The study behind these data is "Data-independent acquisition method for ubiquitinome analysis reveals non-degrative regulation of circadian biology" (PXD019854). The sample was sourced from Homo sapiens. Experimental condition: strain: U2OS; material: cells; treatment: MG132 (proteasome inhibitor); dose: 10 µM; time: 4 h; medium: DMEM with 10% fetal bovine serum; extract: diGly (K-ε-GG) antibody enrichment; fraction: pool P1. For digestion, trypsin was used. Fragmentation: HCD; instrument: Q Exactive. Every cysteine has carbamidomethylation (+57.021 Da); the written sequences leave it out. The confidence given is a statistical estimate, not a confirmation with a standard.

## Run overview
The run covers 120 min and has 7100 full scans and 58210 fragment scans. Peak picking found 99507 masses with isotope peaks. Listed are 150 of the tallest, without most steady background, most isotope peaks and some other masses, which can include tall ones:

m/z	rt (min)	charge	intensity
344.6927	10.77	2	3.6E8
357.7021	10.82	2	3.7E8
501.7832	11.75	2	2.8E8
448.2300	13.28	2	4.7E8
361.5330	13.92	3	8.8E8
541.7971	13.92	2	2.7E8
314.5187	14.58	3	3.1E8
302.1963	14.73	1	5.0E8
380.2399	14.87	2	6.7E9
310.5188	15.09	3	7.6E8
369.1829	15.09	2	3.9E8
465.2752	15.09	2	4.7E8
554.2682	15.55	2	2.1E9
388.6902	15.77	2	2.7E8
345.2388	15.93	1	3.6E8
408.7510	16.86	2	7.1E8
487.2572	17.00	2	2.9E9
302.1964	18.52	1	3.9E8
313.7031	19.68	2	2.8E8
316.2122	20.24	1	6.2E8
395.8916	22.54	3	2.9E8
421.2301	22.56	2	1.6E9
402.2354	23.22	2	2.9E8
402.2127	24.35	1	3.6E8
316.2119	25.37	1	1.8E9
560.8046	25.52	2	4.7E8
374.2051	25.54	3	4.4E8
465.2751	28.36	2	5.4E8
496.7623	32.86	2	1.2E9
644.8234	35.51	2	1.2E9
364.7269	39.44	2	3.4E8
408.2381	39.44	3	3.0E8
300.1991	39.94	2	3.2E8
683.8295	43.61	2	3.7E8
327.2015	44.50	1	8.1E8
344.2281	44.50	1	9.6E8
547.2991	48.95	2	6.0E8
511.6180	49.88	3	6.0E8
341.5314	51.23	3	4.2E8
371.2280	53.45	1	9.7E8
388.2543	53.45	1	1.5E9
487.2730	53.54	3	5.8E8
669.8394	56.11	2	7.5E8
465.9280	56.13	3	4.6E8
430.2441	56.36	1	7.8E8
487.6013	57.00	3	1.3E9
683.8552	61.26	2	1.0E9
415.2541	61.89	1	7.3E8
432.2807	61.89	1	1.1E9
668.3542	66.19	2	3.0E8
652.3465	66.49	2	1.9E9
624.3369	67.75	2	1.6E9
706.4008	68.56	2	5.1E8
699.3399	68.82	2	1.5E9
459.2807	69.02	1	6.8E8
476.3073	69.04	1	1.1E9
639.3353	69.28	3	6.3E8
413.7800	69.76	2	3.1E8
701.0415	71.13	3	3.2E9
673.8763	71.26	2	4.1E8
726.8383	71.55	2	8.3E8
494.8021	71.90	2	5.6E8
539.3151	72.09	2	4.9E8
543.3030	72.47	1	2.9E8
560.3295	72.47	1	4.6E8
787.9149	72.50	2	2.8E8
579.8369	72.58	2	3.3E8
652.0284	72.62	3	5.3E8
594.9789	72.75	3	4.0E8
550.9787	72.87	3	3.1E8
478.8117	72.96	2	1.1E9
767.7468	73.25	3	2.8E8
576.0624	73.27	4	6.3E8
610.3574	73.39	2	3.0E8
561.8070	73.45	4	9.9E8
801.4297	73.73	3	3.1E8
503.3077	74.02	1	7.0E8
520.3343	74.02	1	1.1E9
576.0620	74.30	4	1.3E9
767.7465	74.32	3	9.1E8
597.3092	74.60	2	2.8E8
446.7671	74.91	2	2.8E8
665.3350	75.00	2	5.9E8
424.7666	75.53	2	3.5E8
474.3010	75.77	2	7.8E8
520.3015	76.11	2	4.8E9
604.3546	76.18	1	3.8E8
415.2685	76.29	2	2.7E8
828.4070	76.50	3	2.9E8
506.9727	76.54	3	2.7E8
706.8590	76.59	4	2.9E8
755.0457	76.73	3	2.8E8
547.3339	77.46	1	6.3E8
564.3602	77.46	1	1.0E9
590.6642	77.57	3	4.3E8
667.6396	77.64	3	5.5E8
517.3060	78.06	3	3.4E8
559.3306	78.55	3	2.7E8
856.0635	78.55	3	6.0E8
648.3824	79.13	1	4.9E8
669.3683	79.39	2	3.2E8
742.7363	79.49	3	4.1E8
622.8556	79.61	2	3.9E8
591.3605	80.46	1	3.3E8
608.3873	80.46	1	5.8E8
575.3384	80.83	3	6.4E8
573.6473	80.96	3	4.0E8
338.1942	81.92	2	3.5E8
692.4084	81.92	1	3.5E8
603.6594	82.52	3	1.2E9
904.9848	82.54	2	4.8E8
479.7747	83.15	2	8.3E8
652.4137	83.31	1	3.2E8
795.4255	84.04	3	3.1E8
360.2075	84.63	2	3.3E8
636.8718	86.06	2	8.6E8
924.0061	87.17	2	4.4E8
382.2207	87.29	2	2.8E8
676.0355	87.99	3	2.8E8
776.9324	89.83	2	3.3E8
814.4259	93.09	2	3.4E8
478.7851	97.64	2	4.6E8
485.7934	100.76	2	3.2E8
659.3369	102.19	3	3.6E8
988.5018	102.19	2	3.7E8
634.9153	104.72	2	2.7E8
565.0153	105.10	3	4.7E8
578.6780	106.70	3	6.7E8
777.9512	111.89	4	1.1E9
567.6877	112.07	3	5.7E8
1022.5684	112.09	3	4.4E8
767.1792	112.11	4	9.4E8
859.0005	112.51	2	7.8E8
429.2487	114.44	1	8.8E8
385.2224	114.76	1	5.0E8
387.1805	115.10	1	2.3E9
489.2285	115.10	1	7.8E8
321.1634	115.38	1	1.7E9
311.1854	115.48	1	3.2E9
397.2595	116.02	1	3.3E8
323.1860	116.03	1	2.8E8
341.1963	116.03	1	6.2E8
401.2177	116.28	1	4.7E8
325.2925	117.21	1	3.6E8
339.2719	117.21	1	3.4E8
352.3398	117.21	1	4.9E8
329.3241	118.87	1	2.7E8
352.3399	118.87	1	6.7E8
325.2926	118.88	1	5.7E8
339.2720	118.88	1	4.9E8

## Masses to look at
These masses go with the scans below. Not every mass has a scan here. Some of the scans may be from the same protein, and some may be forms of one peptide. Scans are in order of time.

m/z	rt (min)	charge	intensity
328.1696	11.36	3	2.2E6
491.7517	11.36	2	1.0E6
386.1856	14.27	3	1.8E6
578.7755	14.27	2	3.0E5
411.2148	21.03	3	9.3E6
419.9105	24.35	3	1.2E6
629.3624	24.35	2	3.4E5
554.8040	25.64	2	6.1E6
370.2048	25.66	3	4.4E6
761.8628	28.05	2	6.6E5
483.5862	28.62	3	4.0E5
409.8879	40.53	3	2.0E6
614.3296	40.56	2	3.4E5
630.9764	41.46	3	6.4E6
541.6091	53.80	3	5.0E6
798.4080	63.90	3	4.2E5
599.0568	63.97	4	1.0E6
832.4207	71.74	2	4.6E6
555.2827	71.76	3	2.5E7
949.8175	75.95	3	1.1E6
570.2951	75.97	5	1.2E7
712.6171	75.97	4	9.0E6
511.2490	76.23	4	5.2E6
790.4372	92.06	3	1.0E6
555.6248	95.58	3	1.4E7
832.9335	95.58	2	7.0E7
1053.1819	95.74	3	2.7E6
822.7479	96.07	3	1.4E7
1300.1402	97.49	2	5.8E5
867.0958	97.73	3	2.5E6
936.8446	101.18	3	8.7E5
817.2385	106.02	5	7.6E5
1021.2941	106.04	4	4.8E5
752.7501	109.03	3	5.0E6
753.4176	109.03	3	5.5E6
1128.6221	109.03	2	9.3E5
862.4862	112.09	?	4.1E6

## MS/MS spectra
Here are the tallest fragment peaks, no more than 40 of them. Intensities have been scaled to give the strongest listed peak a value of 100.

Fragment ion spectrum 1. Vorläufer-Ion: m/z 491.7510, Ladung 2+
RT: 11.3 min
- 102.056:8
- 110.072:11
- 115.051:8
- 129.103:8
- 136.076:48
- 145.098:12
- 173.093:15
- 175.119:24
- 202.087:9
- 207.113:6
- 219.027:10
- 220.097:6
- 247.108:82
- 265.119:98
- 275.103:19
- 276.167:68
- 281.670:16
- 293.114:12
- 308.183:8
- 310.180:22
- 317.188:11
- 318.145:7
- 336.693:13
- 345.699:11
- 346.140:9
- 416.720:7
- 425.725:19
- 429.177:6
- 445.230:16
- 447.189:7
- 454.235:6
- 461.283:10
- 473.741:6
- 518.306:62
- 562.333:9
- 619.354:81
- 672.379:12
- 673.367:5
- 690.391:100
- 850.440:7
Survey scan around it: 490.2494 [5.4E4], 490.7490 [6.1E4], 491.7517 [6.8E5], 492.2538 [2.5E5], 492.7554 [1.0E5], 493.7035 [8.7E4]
Matched peaks:
y5 690.391
a2 265.119
y4 619.354
y2 276.167
y3 518.306
imm Y 136.076
y1 175.119
y4^2 310.180
b2-H2O 275.103
AT internal 173.093
y5-H2O^2 336.693
b2 293.114
y5-H2O 672.379
AT-CO internal 145.098
y5^2 345.699
b3-H2O 346.140
a1 102.056
b4-H2O 447.189
y5-NH3 673.367
Best candidate: EYATK(+114.04)TR - very strong
Source protein: Growth hormone-inducible transmembrane protein (GHITM, Q9H3K2)

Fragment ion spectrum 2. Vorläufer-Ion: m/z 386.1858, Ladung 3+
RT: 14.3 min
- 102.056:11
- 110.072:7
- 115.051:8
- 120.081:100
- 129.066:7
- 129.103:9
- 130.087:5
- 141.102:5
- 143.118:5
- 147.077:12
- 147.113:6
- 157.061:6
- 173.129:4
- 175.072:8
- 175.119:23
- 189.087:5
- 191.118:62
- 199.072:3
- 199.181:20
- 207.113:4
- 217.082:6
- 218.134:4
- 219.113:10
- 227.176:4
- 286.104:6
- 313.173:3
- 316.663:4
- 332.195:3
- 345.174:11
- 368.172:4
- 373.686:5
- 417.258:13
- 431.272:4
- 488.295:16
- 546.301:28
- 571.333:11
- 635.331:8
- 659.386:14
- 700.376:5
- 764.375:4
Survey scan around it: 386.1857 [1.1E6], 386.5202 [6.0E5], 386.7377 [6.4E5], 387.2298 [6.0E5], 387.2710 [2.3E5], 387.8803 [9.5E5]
Matched peaks:
imm F 120.081
a2 191.118
y1 175.119
y3 488.295
y2 417.258
SS-CO internal 147.077
imm E 102.056
y4-CH4SO 571.333
b2 219.113
SS internal 175.072
y4 635.331
SE internal 217.082
SS-H2O internal 157.061
y5-H2O^2 373.686
y5-CH4SO 700.376
SE-CO internal 189.087
y5 764.375
SE-H2O internal 199.072
Best candidate: AFSSEM(+15.99)AK(+114.04)R - very strong
Source protein: Protein mono-ADP-ribosyltransferase PARP9 (PARP9, Q8IXQ6)

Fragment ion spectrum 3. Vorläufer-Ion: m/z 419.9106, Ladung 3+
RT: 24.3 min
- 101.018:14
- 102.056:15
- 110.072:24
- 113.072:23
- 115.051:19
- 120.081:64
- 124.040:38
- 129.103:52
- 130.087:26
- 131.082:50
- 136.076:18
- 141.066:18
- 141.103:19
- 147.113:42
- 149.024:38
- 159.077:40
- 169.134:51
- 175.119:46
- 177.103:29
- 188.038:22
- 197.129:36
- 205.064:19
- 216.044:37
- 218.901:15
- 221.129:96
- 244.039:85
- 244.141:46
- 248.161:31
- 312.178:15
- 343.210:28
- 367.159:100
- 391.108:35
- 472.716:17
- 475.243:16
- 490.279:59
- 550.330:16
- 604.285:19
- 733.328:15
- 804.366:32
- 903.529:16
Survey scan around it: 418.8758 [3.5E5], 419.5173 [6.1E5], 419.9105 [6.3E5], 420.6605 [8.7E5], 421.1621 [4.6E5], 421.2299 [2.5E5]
Matched peaks:
y1-H2O 129.103
a2 131.082
y1 147.113
b2 159.077
y2 248.161
y1-NH3 130.087
b2-H2O 141.066
y9^2 550.330
y7 903.529
Best candidate: ASPVVK(+114.04)NSITK - strong
Source protein: Growth hormone-inducible transmembrane protein (GHITM, Q9H3K2)

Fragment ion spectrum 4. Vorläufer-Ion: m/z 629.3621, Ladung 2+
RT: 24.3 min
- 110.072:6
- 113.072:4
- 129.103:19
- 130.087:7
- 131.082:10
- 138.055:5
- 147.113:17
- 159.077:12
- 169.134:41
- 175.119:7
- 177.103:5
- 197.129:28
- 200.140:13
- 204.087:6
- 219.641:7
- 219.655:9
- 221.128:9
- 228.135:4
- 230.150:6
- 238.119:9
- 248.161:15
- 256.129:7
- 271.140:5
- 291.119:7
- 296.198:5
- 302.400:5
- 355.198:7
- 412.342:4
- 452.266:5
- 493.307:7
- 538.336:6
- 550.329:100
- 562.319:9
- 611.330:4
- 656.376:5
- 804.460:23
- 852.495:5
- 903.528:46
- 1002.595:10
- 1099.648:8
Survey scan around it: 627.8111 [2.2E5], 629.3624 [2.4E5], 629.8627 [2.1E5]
Same neutral mass as scan 3, in a different charge state and at about the same time. Recurring here: that scan's b2, y1, y2, y7 and y9^2.
Matched peaks:
y9^2 550.329
y7 903.528
PV-CO internal 169.134
PV internal 197.129
y6 804.460
y1-H2O 129.103
y1 147.113
y2 248.161
b2 159.077
a2 131.082
y8 1002.595
y5 562.319
b3-H2O 238.119
y9 1099.648
y1-NH3 130.087
b4 355.198
b3 256.129
y2-H2O 230.150
PVVK(+114.04) internal 538.336
y7^2 452.266
PVV internal 296.198
a3 228.135
Best candidate: ASPVVK(+114.04)NSITK - very strong
Source protein: Growth hormone-inducible transmembrane protein (GHITM, Q9H3K2)

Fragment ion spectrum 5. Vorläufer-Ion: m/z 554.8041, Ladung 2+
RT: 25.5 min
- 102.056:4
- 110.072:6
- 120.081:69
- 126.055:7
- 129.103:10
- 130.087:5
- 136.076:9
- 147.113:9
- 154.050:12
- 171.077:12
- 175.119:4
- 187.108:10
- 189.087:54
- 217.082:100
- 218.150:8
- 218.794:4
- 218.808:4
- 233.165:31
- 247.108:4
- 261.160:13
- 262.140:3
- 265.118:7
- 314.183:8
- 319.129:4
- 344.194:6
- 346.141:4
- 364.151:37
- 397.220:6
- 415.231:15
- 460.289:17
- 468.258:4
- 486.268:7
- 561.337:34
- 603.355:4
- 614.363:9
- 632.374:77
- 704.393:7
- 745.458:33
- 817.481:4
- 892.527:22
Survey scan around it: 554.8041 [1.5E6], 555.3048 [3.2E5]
Matched peaks:
b2 217.082
y5 632.374
imm F 120.081
a2 189.087
b3 364.151
y4 561.337
y6 745.458
FL-CO internal 233.165
y7 892.527
y3 460.289
ATK(+114.04) internal 415.231
FL internal 261.160
y1-H2O 129.103
y1 147.113
y5-H2O 614.363
K(+114.04)A internal 314.183
y2 218.150
ATK(+114.04)A internal 486.268
ATK(+114.04)-H2O internal 397.220
TK(+114.04) internal 344.194
y1-NH3 130.087
b3-H2O 346.141
imm E 102.056
Best candidate: SEFLATK(+114.04)AK - very strong
Source protein: Protein mono-ADP-ribosyltransferase PARP9 (PARP9, Q8IXQ6)

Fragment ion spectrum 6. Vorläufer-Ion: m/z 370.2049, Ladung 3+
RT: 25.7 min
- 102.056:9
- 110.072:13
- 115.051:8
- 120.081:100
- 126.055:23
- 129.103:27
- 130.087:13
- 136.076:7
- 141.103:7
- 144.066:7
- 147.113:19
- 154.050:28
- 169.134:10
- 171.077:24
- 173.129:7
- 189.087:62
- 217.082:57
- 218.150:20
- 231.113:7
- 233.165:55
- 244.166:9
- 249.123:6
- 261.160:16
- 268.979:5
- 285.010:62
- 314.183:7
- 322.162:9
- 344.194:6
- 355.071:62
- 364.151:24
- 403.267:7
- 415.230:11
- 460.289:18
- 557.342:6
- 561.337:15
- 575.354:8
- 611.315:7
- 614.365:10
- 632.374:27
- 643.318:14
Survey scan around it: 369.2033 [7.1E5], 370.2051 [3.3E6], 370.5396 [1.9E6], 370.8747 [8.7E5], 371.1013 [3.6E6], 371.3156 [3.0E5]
Same neutral mass as scan 5, in a different charge state and at about the same time. Recurring here: that scan's b2, b3, y1, y2, y3, y4 and y5.
Matched peaks:
imm F 120.081
a2 189.087
b2 217.082
FL-CO internal 233.165
y5 632.374
y1-H2O 129.103
b3 364.151
y2 218.150
y1 147.113
y3 460.289
FL internal 261.160
y4 561.337
y1-NH3 130.087
ATK(+114.04) internal 415.230
y5-H2O 614.365
imm E 102.056
K(+114.04)A internal 314.183
TK(+114.04) internal 344.194
Best candidate: SEFLATK(+114.04)AK - very strong
Source protein: Protein mono-ADP-ribosyltransferase PARP9 (PARP9, Q8IXQ6)

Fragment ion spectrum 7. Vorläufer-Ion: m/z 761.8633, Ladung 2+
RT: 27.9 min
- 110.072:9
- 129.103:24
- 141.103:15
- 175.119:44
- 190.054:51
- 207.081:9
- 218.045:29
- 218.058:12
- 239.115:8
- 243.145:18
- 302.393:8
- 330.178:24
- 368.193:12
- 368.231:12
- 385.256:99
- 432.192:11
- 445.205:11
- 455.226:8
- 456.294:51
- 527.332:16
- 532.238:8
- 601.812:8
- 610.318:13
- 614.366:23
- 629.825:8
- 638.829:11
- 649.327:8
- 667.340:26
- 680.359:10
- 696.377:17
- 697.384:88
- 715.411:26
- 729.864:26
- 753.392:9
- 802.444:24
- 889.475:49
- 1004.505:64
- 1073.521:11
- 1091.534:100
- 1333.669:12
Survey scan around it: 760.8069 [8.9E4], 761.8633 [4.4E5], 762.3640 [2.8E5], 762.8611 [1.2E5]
Matched peaks:
y11 1091.534
y3 385.256
y10 1004.505
b1 190.054
y4 456.294
y9 889.475
y1 175.119
y12^2 667.340
precursor-CH4SO^2 729.864
y7 715.411
K(+114.04)S internal 330.178
y8 802.444
y6 614.366
y5 527.332
b2-CH4SO 368.193
y12 1333.669
y3-NH3 368.231
y11-H2O 1073.521
b2 432.192
K(+114.04)SD internal 445.205
K(+114.04)SDS internal 532.238
b3-CH4SO 455.226
Best candidate: (+42.01)-M(+15.99)K(+114.04)SDSSTSAAPLR - very strong
Source protein: Peroxisome assembly protein 26 (PEX26, Q7Z412)

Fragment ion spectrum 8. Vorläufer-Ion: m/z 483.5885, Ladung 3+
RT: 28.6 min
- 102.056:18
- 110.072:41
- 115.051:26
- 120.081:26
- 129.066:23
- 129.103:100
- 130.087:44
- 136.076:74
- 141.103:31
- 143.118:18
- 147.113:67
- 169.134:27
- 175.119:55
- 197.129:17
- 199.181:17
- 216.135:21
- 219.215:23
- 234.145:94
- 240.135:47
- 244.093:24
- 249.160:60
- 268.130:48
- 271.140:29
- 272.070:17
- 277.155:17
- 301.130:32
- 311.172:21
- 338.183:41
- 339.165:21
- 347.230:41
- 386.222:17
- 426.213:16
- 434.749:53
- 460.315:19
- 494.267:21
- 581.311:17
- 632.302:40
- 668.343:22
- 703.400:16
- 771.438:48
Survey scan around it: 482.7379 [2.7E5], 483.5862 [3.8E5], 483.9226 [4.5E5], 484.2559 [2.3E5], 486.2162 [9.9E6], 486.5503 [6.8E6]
Matched peaks:
y1-H2O 129.103
y2 234.145
y1 147.113
b3-H2O 268.130
y1-NH3 130.087
y3 347.230
b4-H2O 339.165
y2-H2O 216.135
y4 460.315
a1 102.056
b5-H2O 581.311
y6 703.400
Best candidate: EGVAK(+114.04)M(+15.99)DQIISK - strong
Source protein: PiggyBac transposable element-derived protein 1 (PGBD1, Q96JS3)

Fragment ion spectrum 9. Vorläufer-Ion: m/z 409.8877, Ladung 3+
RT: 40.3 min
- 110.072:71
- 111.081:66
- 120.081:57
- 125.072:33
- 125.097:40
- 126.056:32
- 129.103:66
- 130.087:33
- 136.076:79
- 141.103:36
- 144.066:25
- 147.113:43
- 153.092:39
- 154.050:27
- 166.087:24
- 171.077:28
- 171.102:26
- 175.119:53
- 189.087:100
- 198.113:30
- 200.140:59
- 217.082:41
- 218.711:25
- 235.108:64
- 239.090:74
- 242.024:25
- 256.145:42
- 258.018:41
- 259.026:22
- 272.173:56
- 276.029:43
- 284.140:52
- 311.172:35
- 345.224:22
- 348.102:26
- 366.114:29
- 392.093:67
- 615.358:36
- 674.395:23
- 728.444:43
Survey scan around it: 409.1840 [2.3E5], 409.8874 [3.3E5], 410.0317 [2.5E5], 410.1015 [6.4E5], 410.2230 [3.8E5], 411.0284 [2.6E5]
Matched peaks:
a2 189.087
y2 272.173
y1 175.119
y5 728.444
b2 217.082
y4 615.358
Best candidate: SEPWITK(+114.04)PR - strong
Source protein: Squalene monooxygenase (SQLE, Q14534)

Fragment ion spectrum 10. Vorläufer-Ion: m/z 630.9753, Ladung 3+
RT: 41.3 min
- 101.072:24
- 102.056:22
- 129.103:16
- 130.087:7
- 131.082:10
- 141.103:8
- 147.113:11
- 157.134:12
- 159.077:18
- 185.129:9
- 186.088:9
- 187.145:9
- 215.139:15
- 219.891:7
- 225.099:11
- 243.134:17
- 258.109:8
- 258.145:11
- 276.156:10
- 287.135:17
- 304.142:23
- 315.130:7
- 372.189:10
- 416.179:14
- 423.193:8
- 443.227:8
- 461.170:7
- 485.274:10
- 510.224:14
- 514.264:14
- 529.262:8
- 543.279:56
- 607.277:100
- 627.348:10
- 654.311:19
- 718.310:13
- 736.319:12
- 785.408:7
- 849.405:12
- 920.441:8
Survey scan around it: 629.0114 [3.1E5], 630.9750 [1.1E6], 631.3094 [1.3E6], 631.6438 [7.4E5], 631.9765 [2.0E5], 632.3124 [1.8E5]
Matched peaks:
y5 607.277
y5-CH4SO 543.279
imm Q 101.072
y5^2 304.142
imm E 102.056
b2 159.077
b3 287.135
EL internal 243.134
y1-H2O 129.103
EL-CO internal 215.139
b4 416.179
K(+114.04)EAA internal 514.264
y4 510.224
y6-H2O 718.310
y7 849.405
y6 736.319
AL-CO internal 157.134
y2-H2O 258.145
y1 147.113
ELK(+114.04) internal 485.274
a2 131.082
y2 276.156
K(+114.04)E internal 372.189
AL internal 185.129
GQ internal 186.088
b5 529.262
y3 423.193
y8 920.441
QE internal 258.109
K(+114.04)EA internal 443.227
y1-NH3 130.087
y7-CH4SO 785.408
EPSM(+15.99) internal 461.170
GQE internal 315.130
Best candidate: TGQELK(+114.04)EAALEPSM(+15.99)EK - very strong
Source protein: Growth hormone-inducible transmembrane protein (GHITM, Q9H3K2)

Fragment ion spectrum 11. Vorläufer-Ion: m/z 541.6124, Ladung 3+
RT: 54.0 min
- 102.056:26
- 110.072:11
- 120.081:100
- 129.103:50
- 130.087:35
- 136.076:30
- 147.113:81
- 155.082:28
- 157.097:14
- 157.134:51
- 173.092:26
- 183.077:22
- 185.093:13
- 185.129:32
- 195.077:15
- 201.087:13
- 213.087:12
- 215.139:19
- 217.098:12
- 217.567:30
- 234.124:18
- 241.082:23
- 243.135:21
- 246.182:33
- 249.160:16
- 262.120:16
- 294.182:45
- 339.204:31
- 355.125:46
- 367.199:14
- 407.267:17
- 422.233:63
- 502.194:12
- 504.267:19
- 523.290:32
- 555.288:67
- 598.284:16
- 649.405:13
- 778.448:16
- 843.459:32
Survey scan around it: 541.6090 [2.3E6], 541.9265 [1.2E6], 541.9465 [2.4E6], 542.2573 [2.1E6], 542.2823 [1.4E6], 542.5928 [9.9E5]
Matched peaks:
imm F 120.081
y1 147.113
y8^2 555.288
AL-CO internal 157.134
y1-H2O 129.103
y2 294.182
y1-NH3 130.087
AL internal 185.129
y8-CH4SO^2 523.290
a2 173.092
a1 102.056
b2-H2O 183.077
LE internal 243.135
LE-CO internal 215.139
y3 407.267
y5 778.448
PS-CO internal 157.097
b4-H2O 367.199
b2 201.087
PS internal 185.093
y4 649.405
Best candidate: EAALEPSM(+15.99)EK(+114.04)IFK - strong
Source protein: Growth hormone-inducible transmembrane protein (GHITM, Q9H3K2)

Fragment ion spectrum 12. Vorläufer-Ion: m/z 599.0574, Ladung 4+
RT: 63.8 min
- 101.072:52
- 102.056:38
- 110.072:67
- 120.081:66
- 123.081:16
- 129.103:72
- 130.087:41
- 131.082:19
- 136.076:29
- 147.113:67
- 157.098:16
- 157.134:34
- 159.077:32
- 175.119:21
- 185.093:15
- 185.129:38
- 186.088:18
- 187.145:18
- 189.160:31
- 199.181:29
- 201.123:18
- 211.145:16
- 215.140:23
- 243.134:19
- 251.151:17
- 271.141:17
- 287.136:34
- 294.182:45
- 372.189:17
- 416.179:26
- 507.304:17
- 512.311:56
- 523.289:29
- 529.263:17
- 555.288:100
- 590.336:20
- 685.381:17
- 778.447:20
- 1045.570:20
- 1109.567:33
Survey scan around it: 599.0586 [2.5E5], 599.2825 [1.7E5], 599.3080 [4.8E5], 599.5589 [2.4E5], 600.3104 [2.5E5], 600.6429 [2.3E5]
Matched peaks:
y8^2 555.288
y1-H2O 129.103
y1 147.113
imm F 120.081
imm Q 101.072
y2 294.182
y1-NH3 130.087
imm E 102.056
b3 287.136
y8 1109.567
b2 159.077
y8-CH4SO^2 523.289
b4 416.179
y8-CH4SO 1045.570
y5 778.447
a2 131.082
b5 529.263
Best candidate: TGQELK(+114.04)EAALEPSM(+15.99)EK(+114.04)IFK - weak
Source protein: Growth hormone-inducible transmembrane protein (GHITM, Q9H3K2), if the peptide is right

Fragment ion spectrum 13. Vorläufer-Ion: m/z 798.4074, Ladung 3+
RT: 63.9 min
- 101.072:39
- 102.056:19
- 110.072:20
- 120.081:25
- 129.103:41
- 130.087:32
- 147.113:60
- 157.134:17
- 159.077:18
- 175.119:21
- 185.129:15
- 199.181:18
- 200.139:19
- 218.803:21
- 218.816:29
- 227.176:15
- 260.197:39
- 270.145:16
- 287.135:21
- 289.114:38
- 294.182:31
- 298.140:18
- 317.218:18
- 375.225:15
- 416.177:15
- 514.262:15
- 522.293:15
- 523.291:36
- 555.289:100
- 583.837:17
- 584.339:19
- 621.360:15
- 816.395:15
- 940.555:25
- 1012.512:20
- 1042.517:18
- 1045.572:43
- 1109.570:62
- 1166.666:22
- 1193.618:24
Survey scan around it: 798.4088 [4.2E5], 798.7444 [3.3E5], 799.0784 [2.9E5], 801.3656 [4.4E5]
Matched peaks:
y8^2 555.289
y8 1109.570
y1 147.113
y8-CH4SO 1045.572
y1-H2O 129.103
imm Q 101.072
y8-CH4SO^2 523.291
y1-NH3 130.087
y2 294.182
imm F 120.081
b3 287.135
y7 1012.512
imm E 102.056
b2 159.077
b9 1042.517
PSM(+15.99)EK(+114.04)I internal 816.395
b4 416.177
K(+114.04)EAA internal 514.262
Best candidate: TGQELK(+114.04)EAALEPSM(+15.99)EK(+114.04)IFK - weak
Source protein: Growth hormone-inducible transmembrane protein (GHITM, Q9H3K2), if the peptide is right

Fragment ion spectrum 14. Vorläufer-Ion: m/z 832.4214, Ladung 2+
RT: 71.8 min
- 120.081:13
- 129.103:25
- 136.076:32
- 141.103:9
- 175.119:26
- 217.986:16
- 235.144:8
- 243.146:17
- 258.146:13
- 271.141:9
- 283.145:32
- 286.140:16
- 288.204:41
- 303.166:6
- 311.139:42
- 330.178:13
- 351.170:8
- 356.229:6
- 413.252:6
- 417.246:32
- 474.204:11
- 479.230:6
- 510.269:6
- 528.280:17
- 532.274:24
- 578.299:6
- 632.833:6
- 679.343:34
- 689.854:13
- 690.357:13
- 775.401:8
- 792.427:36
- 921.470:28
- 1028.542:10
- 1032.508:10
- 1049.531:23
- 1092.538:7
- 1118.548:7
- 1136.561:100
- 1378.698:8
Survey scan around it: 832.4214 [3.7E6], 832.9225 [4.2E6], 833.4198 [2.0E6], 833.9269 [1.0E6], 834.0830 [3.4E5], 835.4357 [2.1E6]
Matched peaks:
y9 1136.561
y2 288.204
y6 792.427
y5 679.343
y3 417.246
y7 921.470
y1 175.119
y4 532.274
y8 1049.531
b4 528.280
b3 286.140
a3 258.146
imm F 120.081
y10^2+i 690.357
y10^2 689.854
K(+114.04)S internal 330.178
y8-NH3 1032.508
y6-NH3 775.401
y10 1378.698
y9-H2O 1118.548
b4-H2O 510.269
GLK(+114.04) internal 413.252
LK(+114.04) internal 356.229
Best candidate: DGLK(+114.04)SQELFDEIR - very strong
Source protein: Glucocorticoid receptor (NR3C1, P04150)
Likely co-fragmented peptide: YFYVSAEQVVQGM(+15.99)K (2+), giving b2 311.139, y3 351.170, b3 474.204, y4 479.230, y5 578.299, y10 1092.538

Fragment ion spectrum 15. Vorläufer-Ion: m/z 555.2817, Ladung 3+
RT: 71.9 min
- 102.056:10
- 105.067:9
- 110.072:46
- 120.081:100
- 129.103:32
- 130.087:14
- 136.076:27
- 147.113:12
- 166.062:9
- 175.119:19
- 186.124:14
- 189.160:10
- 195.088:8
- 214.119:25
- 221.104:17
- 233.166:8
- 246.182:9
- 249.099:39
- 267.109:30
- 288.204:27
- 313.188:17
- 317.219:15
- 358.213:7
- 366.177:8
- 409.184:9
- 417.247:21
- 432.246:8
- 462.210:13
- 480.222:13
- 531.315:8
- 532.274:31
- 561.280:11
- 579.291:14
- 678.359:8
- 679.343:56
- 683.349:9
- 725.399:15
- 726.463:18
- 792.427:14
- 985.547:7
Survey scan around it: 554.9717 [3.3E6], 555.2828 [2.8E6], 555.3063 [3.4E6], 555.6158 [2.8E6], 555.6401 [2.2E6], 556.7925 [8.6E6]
The same neutral mass as scan 14, in a different charge state and at about the same time. The peaks in common include scan 14's y1, y2, y3, y4, y5 and y6.
Matched peaks:
imm F 120.081
y5 679.343
y4 532.274
y2 288.204
y3 417.247
y1 175.119
y6 792.427
imm E 102.056
Best candidate: DGLK(+114.04)SQELFDEIR - very strong
Source protein: Glucocorticoid receptor (NR3C1, P04150)

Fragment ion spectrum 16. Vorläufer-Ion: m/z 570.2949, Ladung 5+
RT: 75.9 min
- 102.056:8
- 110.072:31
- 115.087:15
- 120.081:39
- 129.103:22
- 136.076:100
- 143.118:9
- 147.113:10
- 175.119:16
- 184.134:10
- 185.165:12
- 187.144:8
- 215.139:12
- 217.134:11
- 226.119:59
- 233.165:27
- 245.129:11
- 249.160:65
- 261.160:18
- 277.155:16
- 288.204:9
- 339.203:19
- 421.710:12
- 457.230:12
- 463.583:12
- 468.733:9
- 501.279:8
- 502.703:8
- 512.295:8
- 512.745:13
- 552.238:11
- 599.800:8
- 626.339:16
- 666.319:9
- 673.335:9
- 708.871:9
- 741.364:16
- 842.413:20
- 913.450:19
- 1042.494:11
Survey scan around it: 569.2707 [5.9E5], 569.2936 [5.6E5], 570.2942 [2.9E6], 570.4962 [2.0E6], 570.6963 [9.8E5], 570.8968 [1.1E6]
Matched peaks:
imm Y 136.076
a2 249.160
PQ internal 226.119
imm F 120.081
imm H 110.072
FL-CO internal 233.165
y7 842.413
y8 913.450
PQI internal 339.203
FL internal 261.160
y5 626.339
y6 741.364
b2 277.155
y1 175.119
y9-H2O^2 512.745
y7^2 421.710
y8^2 457.230
PF-CO internal 217.134
y9 1042.494
PF internal 245.129
y2 288.204
imm E 102.056
y4 512.295
Best candidate: IYPQIPDHLK(+114.04)EPFLEATDNSHLR - strong
Source protein: Squalene monooxygenase (SQLE, Q14534)

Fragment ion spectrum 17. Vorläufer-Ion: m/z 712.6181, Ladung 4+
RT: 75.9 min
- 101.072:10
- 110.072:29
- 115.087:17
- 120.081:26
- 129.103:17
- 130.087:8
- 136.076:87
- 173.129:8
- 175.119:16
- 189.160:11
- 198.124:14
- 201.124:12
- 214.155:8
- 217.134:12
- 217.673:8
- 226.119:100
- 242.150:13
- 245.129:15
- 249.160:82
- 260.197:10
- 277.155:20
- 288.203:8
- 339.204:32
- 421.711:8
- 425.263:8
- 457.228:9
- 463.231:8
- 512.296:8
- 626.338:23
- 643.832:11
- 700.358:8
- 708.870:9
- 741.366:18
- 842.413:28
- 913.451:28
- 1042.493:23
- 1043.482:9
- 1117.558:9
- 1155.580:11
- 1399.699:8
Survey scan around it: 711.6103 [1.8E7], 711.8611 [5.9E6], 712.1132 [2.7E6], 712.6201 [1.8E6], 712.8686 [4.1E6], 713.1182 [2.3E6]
The same neutral mass as scan 16, in a different charge state and at about the same time. Shared peaks include scan 16's y4, y5, y6, y7, y7^2, y8, y8^2 and y9.
Matched peaks:
PQ internal 226.119
imm Y 136.076
a2 249.160
PQI internal 339.204
imm H 110.072
y7 842.413
y8 913.451
imm F 120.081
y9 1042.493
y5 626.338
b2 277.155
y6 741.366
y1 175.119
PF internal 245.129
PQ-CO internal 198.124
QI internal 242.150
PF-CO internal 217.134
y10 1155.580
imm Q 101.072
y8^2 457.228
y2 288.203
y7^2 421.711
y3 425.263
y12 1399.699
IPDH internal 463.231
y4 512.296
QI-CO internal 214.155
y12^2 700.358
Best candidate: IYPQIPDHLK(+114.04)EPFLEATDNSHLR - very strong
Source protein: Squalene monooxygenase (SQLE, Q14534)

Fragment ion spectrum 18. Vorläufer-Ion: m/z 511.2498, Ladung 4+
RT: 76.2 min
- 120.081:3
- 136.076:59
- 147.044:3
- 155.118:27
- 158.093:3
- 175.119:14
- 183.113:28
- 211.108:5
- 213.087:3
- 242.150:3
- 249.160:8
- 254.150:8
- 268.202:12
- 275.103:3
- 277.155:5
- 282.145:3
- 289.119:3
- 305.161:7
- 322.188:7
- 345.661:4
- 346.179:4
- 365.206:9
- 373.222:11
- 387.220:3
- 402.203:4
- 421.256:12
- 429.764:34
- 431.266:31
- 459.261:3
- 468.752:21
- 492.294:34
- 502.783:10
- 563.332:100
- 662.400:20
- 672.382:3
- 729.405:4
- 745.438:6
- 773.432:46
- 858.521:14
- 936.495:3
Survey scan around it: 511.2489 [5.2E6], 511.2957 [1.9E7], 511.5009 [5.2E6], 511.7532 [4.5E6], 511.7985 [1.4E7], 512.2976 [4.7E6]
Matched peaks:
imm Y 136.076
y4 492.294
y1 175.119
HAL internal 322.188
b6^2 345.661
y7-CH4SO 729.405
b7^2 402.203
y1-NH3 158.093
imm F 120.081
b5^2 289.119
Best candidate: HACHALLYAPDPGM(+15.99)LFGR - strong
Source protein: U8 snoRNA-decapping enzyme (NUDT16, Q96DE0)

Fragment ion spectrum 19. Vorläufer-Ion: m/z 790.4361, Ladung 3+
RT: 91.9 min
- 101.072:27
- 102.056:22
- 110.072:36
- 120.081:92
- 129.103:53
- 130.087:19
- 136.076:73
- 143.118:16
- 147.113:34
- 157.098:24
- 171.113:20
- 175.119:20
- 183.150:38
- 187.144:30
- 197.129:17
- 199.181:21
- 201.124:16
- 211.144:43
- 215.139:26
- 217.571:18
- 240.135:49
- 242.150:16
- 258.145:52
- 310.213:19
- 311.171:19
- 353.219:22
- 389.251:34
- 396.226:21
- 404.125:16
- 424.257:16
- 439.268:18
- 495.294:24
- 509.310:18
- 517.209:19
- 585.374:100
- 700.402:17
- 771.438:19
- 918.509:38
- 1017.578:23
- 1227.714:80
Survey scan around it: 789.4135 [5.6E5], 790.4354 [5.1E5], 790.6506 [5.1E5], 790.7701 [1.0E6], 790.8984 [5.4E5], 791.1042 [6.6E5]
Matched peaks:
y4 585.374
imm F 120.081
y10 1227.714
a2 129.103
b3 258.145
b3-H2O 240.135
IP internal 211.144
IP-CO internal 183.150
y7 918.509
y2 389.251
y1 147.113
TI-CO internal 187.144
TI internal 215.139
b6-H2O 495.294
b2 157.098
y8 1017.578
b4-H2O 353.219
LG internal 171.113
y1-NH3 130.087
PIV internal 310.213
y6 771.438
PVK(+114.04) internal 439.268
PV internal 197.129
y5 700.402
ALG internal 242.150
GADC internal 404.125
LG-CO internal 143.118
b5-H2O 424.257
VT internal 201.124
Best candidate: GVTIAALGADCIPIVFADPVK(+114.04)K - strong
Source protein: Purine nucleoside phosphorylase LACC1 (LACC1, Q8IV20)

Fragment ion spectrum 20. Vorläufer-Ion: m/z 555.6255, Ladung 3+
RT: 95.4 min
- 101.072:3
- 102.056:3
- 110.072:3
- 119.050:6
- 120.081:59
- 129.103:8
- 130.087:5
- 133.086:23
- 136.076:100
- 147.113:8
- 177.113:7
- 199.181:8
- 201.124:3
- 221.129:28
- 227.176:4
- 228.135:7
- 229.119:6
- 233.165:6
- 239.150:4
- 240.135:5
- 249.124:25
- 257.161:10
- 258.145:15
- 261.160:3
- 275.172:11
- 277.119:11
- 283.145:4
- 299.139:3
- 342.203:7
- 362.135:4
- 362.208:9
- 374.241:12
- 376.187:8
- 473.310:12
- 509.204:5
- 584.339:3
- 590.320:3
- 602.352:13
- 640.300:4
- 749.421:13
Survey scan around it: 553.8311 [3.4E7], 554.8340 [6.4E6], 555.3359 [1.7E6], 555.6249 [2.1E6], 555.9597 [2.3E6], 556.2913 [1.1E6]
Matched peaks:
imm Y 136.076
imm F 120.081
a2 221.129
b2 249.124
y2-NH3 258.145
y6 749.421
y5 602.352
y3 374.241
y4 473.310
FE internal 277.119
y2 275.172
y2-H2O 257.161
b3 362.208
FEV internal 376.187
II-CO internal 199.181
y1 147.113
y1-H2O 129.103
VQ internal 228.135
IID internal 342.203
ID internal 229.119
FI-CO internal 233.165
y1-NH3 130.087
II internal 227.176
imm Q 101.072
imm E 102.056
FI internal 261.160
b5 590.320
ID-CO internal 201.124
y5-H2O 584.339
Best candidate: TFIIDYYFEVVQK - very strong
Source protein: Copine-3 (CPNE3, O75131)

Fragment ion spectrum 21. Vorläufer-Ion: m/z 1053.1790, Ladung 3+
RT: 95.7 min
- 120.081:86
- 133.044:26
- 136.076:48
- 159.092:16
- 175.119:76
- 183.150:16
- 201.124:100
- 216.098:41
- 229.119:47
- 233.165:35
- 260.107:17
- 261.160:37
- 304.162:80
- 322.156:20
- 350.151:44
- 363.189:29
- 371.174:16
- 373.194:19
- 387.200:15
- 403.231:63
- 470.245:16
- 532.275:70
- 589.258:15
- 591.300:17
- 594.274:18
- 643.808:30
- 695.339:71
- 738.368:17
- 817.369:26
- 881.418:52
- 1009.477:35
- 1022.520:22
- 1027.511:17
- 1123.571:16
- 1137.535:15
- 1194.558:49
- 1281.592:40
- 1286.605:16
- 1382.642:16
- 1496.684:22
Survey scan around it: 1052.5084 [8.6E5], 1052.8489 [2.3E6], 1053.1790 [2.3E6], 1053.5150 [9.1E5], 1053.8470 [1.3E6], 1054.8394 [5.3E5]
Matched peaks:
a2 201.124
imm F 120.081
y2 304.162
y1 175.119
y5 695.339
y4 532.275
y3 403.231
y6 881.418
y9 1194.558
imm Y 136.076
b2 229.119
WY internal 350.151
NT internal 216.098
y10 1281.592
LF internal 261.160
LF-CO internal 233.165
y7 1009.477
b11^2 643.808
imm C(cam) 133.044
b7 817.369
y12 1496.684
WY-CO internal 322.156
LCV internal 373.194
b10^2 594.274
b9 1027.511
CV internal 260.107
PLCV internal 470.245
y11 1382.642
b11 1286.605
imm W 159.092
PLC internal 371.174
y8 1137.535
GSK(+114.04) internal 387.200
Best candidate: DIGSK(+114.04)SDPLCVLFLNTSGQQWYEVER selected as M+2 - very strong
Source protein: Copine-3 (CPNE3, O75131)

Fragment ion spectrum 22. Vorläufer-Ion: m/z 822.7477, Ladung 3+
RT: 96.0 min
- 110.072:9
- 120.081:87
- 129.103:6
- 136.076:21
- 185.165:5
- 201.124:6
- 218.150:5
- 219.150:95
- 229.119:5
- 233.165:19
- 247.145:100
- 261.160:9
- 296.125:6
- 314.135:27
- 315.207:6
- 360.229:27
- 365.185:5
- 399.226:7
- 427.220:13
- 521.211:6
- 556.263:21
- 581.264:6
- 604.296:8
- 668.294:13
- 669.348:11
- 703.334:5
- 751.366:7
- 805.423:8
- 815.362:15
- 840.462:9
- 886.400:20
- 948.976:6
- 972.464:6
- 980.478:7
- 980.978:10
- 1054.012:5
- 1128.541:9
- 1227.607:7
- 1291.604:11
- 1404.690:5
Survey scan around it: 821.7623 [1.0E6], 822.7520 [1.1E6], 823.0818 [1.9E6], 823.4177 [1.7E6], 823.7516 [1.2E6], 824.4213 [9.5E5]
Matched peaks:
b2 247.145
a2 219.150
imm F 120.081
PTD internal 314.135
b3 360.229
y9-NH3^2 556.263
imm Y 136.076
y8 886.400
IF-CO internal 233.165
y7 815.362
y6 668.294
PTDL internal 427.220
PTDLEI internal 669.348
y10 1291.604
y16^2+i 980.978
IF internal 261.160
y9 1128.541
y6-CH4SO 604.296
y10-CH4SO 1227.607
y16^2 980.478
y7-CH4SO 751.366
y2-NH3 201.124
y5 581.264
y1-H2O 129.103
PTD-H2O internal 296.125
y2 218.150
y3 365.185
y11 1404.690
DL internal 229.119
y17^2 1054.012
Best candidate: FVIFPTDLEIYK(+114.04)AFSSEM(+15.99)AK - very strong
Source protein: Protein mono-ADP-ribosyltransferase PARP9 (PARP9, Q8IXQ6)

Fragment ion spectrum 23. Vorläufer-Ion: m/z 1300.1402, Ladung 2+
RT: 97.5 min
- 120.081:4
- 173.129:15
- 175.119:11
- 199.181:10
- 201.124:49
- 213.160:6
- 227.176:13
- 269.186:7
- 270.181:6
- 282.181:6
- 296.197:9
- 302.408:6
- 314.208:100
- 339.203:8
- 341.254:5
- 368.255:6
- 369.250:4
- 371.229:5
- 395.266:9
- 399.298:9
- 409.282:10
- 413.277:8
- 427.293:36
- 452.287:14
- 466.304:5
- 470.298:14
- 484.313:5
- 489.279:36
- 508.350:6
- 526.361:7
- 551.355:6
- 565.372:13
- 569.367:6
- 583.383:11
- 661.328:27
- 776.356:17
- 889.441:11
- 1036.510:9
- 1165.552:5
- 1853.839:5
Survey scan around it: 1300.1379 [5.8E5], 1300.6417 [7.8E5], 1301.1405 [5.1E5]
Matched peaks:
b3 314.208
b2 201.124
b4 427.293
y5 489.279
y7 661.328
y8 776.356
a2 173.129
II internal 227.176
b6-H2O 565.372
y9 889.441
b6 583.383
y1 175.119
b4-H2O 409.282
II-CO internal 199.181
b3-H2O 296.197
y10 1036.510
a4 399.298
b5 526.361
IVG internal 270.181
IV internal 213.160
b5-H2O 508.350
y19-CH4SO 1853.839
y11 1165.552
imm F 120.081
IVGV internal 369.250
Best candidate: SIIIVGVGGADFSAM(+15.99)EFLDGDGGSLR - strong
Source protein: Copine-3 (CPNE3, O75131)

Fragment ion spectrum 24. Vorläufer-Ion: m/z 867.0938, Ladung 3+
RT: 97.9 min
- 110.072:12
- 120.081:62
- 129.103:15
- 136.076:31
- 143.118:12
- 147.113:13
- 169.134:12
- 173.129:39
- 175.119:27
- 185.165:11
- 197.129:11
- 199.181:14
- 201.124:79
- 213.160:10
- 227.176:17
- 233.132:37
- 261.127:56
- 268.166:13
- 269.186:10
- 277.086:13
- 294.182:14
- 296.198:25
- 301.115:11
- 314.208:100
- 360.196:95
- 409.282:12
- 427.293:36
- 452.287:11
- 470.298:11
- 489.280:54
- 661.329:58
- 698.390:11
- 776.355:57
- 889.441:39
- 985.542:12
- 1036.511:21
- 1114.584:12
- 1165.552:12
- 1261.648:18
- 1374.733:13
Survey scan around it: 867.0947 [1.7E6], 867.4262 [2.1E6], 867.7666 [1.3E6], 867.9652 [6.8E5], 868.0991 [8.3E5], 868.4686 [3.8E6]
The same neutral mass as scan 23, at another charge and at about the same time. Recurring here: scan 23's b4, y1, y5, y7, y8, y9, y10 and y11.
Matched peaks:
b3 314.208
b2 201.124
imm F 120.081
y7 661.329
y8 776.355
y5 489.280
y9 889.441
a2 173.129
b4 427.293
y1 175.119
b3-H2O 296.198
y10 1036.511
II internal 227.176
II-CO internal 199.181
M(+15.99)E internal 277.086
y11 1165.552
b4-H2O 409.282
GGAD internal 301.115
IV-CO internal 185.165
IV internal 213.160
Best candidate: SIIIVGVGGADFSAM(+15.99)EFLDGDGGSLR - strong
Source protein: Copine-3 (CPNE3, O75131)

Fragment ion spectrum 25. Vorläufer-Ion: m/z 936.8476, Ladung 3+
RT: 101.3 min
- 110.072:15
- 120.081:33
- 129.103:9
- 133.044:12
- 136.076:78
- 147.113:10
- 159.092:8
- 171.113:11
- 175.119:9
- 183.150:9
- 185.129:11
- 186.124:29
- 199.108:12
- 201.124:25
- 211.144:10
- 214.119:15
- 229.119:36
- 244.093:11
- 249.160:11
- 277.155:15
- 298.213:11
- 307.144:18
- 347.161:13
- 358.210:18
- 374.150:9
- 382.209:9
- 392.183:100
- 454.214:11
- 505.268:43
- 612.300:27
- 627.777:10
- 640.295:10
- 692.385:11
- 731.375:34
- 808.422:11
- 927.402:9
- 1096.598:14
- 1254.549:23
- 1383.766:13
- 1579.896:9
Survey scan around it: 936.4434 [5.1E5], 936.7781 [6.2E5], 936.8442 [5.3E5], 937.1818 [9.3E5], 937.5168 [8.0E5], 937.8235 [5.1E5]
Matched peaks:
b3 392.183
imm Y 136.076
b4 505.268
b2 229.119
y7 731.375
imm F 120.081
y2-H2O 186.124
PLSAQD internal 612.300
a2 201.124
y4 358.210
LY internal 277.155
b10-H2O 1096.598
y12 1383.766
LY-CO internal 249.160
y12^2 692.385
QD internal 244.093
y1 147.113
IP internal 211.144
y1-H2O 129.103
IP-CO internal 183.150
y14 1579.896
Best candidate: DLYLIPLSAQDPVPSK(+114.04)LLPFEGPGK - strong
Source protein: Isoform 1 of Death-inducer obliterator 1 (DIDO1, Q9BTC0-1)

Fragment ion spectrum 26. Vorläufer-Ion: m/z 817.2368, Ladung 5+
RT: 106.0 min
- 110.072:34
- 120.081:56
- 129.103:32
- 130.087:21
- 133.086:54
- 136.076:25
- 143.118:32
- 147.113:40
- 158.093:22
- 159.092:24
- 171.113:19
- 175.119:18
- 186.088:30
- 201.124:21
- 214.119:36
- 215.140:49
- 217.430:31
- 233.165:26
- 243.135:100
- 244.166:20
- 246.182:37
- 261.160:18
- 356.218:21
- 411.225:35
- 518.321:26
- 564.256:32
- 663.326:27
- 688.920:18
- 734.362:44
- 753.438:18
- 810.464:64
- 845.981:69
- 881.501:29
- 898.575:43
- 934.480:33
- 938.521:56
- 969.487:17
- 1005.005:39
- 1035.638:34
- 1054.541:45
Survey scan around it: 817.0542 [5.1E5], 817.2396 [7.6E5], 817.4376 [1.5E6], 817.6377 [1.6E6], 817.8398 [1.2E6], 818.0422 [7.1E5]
Matched peaks:
b2 243.135
y17^2 845.981
y16^2 810.464
y19^2 938.521
a2 215.140
b18^2 1054.541
y10 898.575
y1 147.113
b17^2 1005.005
y2 246.182
VN internal 214.119
imm H 110.072
y11 1035.638
AV-CO internal 143.118
y1-H2O 129.103
NA internal 186.088
y18^2 881.501
y11^2 518.321
imm W 159.092
NA-CO internal 158.093
LS internal 201.124
y1-NH3 130.087
b3 356.218
AV internal 171.113
y14^2 688.920
y15^2 753.438
b16^2 969.487
Best candidate: IELSVWK(+114.04)DDLTTHAVDAVVNAANEDLLHGGGLALALVK - strong
Source protein: Protein mono-ADP-ribosyltransferase PARP9 (PARP9, Q8IXQ6)

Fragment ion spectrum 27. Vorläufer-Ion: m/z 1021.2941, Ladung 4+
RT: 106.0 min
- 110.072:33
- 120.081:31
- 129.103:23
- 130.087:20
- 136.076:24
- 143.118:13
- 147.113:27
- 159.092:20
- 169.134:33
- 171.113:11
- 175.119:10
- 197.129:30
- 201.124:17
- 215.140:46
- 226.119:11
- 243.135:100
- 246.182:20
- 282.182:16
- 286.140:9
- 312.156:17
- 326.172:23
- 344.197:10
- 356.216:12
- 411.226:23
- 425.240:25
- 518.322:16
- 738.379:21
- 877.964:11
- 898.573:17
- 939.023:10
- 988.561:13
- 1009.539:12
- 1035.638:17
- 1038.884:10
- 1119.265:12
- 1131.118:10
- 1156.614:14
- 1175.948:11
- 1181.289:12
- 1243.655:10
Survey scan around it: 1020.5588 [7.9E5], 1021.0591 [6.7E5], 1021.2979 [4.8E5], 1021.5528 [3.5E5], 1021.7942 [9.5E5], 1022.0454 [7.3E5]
The same neutral mass as scan 26, at another charge and at about the same time. Shared peaks include scan 26's b2, b3, y1, y2, y10, y11 and y11^2.
Matched peaks:
b2 243.135
a2 215.140
imm H 110.072
y1 147.113
b4-H2O 425.240
y1-H2O 129.103
imm W 159.092
y1-NH3 130.087
y2 246.182
y10 898.573
LS internal 201.124
y11 1035.638
y11^2 518.322
AV-CO internal 143.118
b3 356.216
AV internal 171.113
AVD internal 286.140
Best candidate: IELSVWK(+114.04)DDLTTHAVDAVVNAANEDLLHGGGLALALVK - weak
Source protein: Protein mono-ADP-ribosyltransferase PARP9 (PARP9, Q8IXQ6), if the peptide is right

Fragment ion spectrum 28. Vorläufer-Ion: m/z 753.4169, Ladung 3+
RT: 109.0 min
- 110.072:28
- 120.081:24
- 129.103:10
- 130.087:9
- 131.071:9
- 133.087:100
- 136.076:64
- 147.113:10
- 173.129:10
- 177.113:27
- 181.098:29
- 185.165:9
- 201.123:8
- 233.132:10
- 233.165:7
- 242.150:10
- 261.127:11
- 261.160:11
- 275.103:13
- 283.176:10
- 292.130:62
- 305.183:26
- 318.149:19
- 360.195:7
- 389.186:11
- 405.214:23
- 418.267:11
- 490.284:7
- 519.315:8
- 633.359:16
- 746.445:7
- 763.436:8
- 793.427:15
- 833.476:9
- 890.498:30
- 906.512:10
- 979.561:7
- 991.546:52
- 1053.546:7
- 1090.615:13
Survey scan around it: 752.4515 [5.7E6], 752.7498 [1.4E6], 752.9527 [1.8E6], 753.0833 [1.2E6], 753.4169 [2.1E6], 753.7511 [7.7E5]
Matched peaks:
imm Y 136.076
b2 292.130
y10 991.546
y9 890.498
y3 305.183
imm F 120.081
b3 405.214
GLM(+15.99) internal 318.149
y6 633.359
b7 793.427
y11 1090.615
b2-NH3 275.103
LM(+15.99) internal 261.127
AGLM(+15.99) internal 389.186
y4 418.267
LF internal 261.160
QL internal 242.150
LM(+15.99)-CO internal 233.132
y1-H2O 129.103
y1 147.113
b8 906.512
y8 833.476
y1-NH3 130.087
y2-NH3 201.123
y5 519.315
y7 746.445
M(+15.99)LV internal 360.195
b9 1053.546
LF-CO internal 233.165
Best candidate: YQLFLAGLM(+15.99)LVTGSINTLSAK selected as M+2 - very strong
Source protein: Solute carrier family 35 member F6 (SLC35F6, Q8N357)

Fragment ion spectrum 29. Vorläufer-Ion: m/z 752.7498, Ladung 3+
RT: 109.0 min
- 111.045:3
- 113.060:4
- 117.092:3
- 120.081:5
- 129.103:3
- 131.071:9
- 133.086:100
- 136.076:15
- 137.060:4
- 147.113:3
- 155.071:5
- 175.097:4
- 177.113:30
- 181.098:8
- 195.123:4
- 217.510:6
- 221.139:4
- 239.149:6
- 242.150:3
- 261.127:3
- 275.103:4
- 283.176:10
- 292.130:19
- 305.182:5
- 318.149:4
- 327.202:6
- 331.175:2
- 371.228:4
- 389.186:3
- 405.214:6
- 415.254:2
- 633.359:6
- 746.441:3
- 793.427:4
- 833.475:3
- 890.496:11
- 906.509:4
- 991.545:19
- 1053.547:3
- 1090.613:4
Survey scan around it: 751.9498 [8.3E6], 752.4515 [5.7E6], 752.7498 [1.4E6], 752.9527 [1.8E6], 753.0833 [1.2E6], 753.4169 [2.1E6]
Matched peaks:
b2 292.130
y10 991.545
imm Y 136.076
y9 890.496
y6 633.359
b3 405.214
y3 305.182
imm F 120.081
b8 906.509
b7 793.427
y11 1090.613
LVTG internal 371.228
GLM(+15.99) internal 318.149
b2-NH3 275.103
b9 1053.547
AGLM(+15.99) internal 389.186
y1 147.113
y8 833.475
y1-H2O 129.103
LAG internal 242.150
y7 746.441
Best candidate: YQLFLAGLM(+15.99)LVTGSINTLSAK - very strong
Source protein: Solute carrier family 35 member F6 (SLC35F6, Q8N357)

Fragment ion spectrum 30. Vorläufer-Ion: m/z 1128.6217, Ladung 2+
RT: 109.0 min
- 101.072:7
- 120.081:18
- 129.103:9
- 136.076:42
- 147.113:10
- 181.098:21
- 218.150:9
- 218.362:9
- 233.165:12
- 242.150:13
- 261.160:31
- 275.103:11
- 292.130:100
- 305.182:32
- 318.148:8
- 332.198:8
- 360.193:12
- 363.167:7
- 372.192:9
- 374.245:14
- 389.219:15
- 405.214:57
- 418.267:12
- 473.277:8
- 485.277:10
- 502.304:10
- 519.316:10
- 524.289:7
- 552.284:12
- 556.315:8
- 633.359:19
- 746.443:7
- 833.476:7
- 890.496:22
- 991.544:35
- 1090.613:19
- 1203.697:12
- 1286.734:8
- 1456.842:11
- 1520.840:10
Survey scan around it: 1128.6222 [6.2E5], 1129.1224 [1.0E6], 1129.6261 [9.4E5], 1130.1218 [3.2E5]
The same neutral mass as scan 29, in a different charge state and at about the same time. The peaks in common include scan 29's y1, y3, y6, y7, y8, y9, y10 and y11.
Matched peaks:
b2 292.130
b3 405.214
imm Y 136.076
y10 991.544
y3 305.182
LF internal 261.160
y9 890.496
y6 633.359
y11 1090.613
imm F 120.081
QLF internal 389.219
LFL internal 374.245
QL internal 242.150
y12 1203.697
b4 552.284
LF-CO internal 233.165
y4 418.267
y15-CH4SO 1456.842
b2-NH3 275.103
y15 1520.840
QLFL internal 502.304
y1 147.113
y5 519.316
y2 218.150
y1-H2O 129.103
y13-CH4SO 1286.734
GLM(+15.99) internal 318.148
FLA internal 332.198
a4 524.289
y8 833.476
y7 746.443
imm Q 101.072
Best candidate: YQLFLAGLM(+15.99)LVTGSINTLSAK - very strong
Source protein: Solute carrier family 35 member F6 (SLC35F6, Q8N357)

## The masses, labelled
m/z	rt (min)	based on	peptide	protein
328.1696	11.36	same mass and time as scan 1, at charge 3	EYATK(+114.04)TR	GHITM
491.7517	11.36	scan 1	EYATK(+114.04)TR	GHITM
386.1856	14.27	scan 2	AFSSEM(+15.99)AK(+114.04)R	PARP9
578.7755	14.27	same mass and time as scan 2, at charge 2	AFSSEM(+15.99)AK(+114.04)R	PARP9
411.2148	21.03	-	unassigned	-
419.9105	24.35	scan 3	ASPVVK(+114.04)NSITK	GHITM
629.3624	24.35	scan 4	ASPVVK(+114.04)NSITK	GHITM
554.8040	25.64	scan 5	SEFLATK(+114.04)AK	PARP9
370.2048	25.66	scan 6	SEFLATK(+114.04)AK	PARP9
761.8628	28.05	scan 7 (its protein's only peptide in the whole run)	(+42.01)-M(+15.99)K(+114.04)SDSSTSAAPLR	PEX26 (rests on one peptide)
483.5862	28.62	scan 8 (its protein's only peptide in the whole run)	EGVAK(+114.04)M(+15.99)DQIISK	PGBD1 (rests on one peptide)
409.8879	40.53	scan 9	SEPWITK(+114.04)PR	SQLE
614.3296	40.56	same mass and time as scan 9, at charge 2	SEPWITK(+114.04)PR	SQLE
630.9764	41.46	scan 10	TGQELK(+114.04)EAALEPSM(+15.99)EK	GHITM
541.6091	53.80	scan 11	EAALEPSM(+15.99)EK(+114.04)IFK	GHITM
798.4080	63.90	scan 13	TGQELK(+114.04)EAALEPSM(+15.99)EK(+114.04)IFK (only a guess)	GHITM, if the peptide is right
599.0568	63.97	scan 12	TGQELK(+114.04)EAALEPSM(+15.99)EK(+114.04)IFK (only a guess)	GHITM, if the peptide is right
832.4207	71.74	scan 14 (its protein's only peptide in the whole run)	DGLK(+114.04)SQELFDEIR	NR3C1 (rests on one peptide)
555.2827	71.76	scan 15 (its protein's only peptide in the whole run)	DGLK(+114.04)SQELFDEIR	NR3C1 (rests on one peptide)
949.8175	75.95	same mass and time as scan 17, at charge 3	IYPQIPDHLK(+114.04)EPFLEATDNSHLR	SQLE
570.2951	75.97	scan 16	IYPQIPDHLK(+114.04)EPFLEATDNSHLR	SQLE
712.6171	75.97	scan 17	IYPQIPDHLK(+114.04)EPFLEATDNSHLR	SQLE
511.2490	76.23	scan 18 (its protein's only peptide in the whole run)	HACHALLYAPDPGM(+15.99)LFGR	NUDT16 (rests on one peptide)
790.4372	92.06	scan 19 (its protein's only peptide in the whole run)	GVTIAALGADCIPIVFADPVK(+114.04)K	LACC1 (rests on one peptide)
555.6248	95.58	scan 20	TFIIDYYFEVVQK	CPNE3
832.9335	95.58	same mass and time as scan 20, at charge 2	TFIIDYYFEVVQK	CPNE3
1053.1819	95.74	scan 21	DIGSK(+114.04)SDPLCVLFLNTSGQQWYEVER selected as M+2	CPNE3
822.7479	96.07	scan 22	FVIFPTDLEIYK(+114.04)AFSSEM(+15.99)AK	PARP9
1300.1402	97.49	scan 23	SIIIVGVGGADFSAM(+15.99)EFLDGDGGSLR	CPNE3
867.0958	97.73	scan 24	SIIIVGVGGADFSAM(+15.99)EFLDGDGGSLR	CPNE3
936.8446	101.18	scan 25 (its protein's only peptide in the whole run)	DLYLIPLSAQDPVPSK(+114.04)LLPFEGPGK	DIDO1 (rests on one peptide)
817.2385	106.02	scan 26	IELSVWK(+114.04)DDLTTHAVDAVVNAANEDLLHGGGLALALVK	PARP9
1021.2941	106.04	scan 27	IELSVWK(+114.04)DDLTTHAVDAVVNAANEDLLHGGGLALALVK (uncertain)	PARP9, if the peptide is right
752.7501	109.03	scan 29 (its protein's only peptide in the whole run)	YQLFLAGLM(+15.99)LVTGSINTLSAK	SLC35F6 (rests on one peptide)
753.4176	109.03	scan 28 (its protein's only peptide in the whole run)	YQLFLAGLM(+15.99)LVTGSINTLSAK selected as M+2	SLC35F6 (rests on one peptide)
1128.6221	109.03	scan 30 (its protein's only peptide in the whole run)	YQLFLAGLM(+15.99)LVTGSINTLSAK	SLC35F6 (rests on one peptide)
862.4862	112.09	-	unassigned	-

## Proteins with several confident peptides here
- Scans 1, 3, 4, 10 and 11: 4 peptides of Growth hormone-inducible transmembrane protein (GHITM, Q9H3K2). These scans cover residues 24-34, 44-50 and 58-76 of its 345 residues. Scans 12 and 13 may belong here too.
- Scans 2, 5, 6, 22 and 26: 4 peptides of Protein mono-ADP-ribosyltransferase PARP9 (PARP9, Q8IXQ6). These scans cover residues 118-155, 362-370 and 466-486 of its 854 residues. Scan 27 may belong here too.
- Scans 9, 16 and 17: 2 peptides of Squalene monooxygenase (SQLE, Q14534). These scans cover residues 364-386 and 537-545 of its 574 residues.
- Scans 20, 21, 23 and 24: 3 peptides of Copine-3 (CPNE3, O75131). These scans cover residues 22-47, 62-74 and 450-475 of its 537 residues.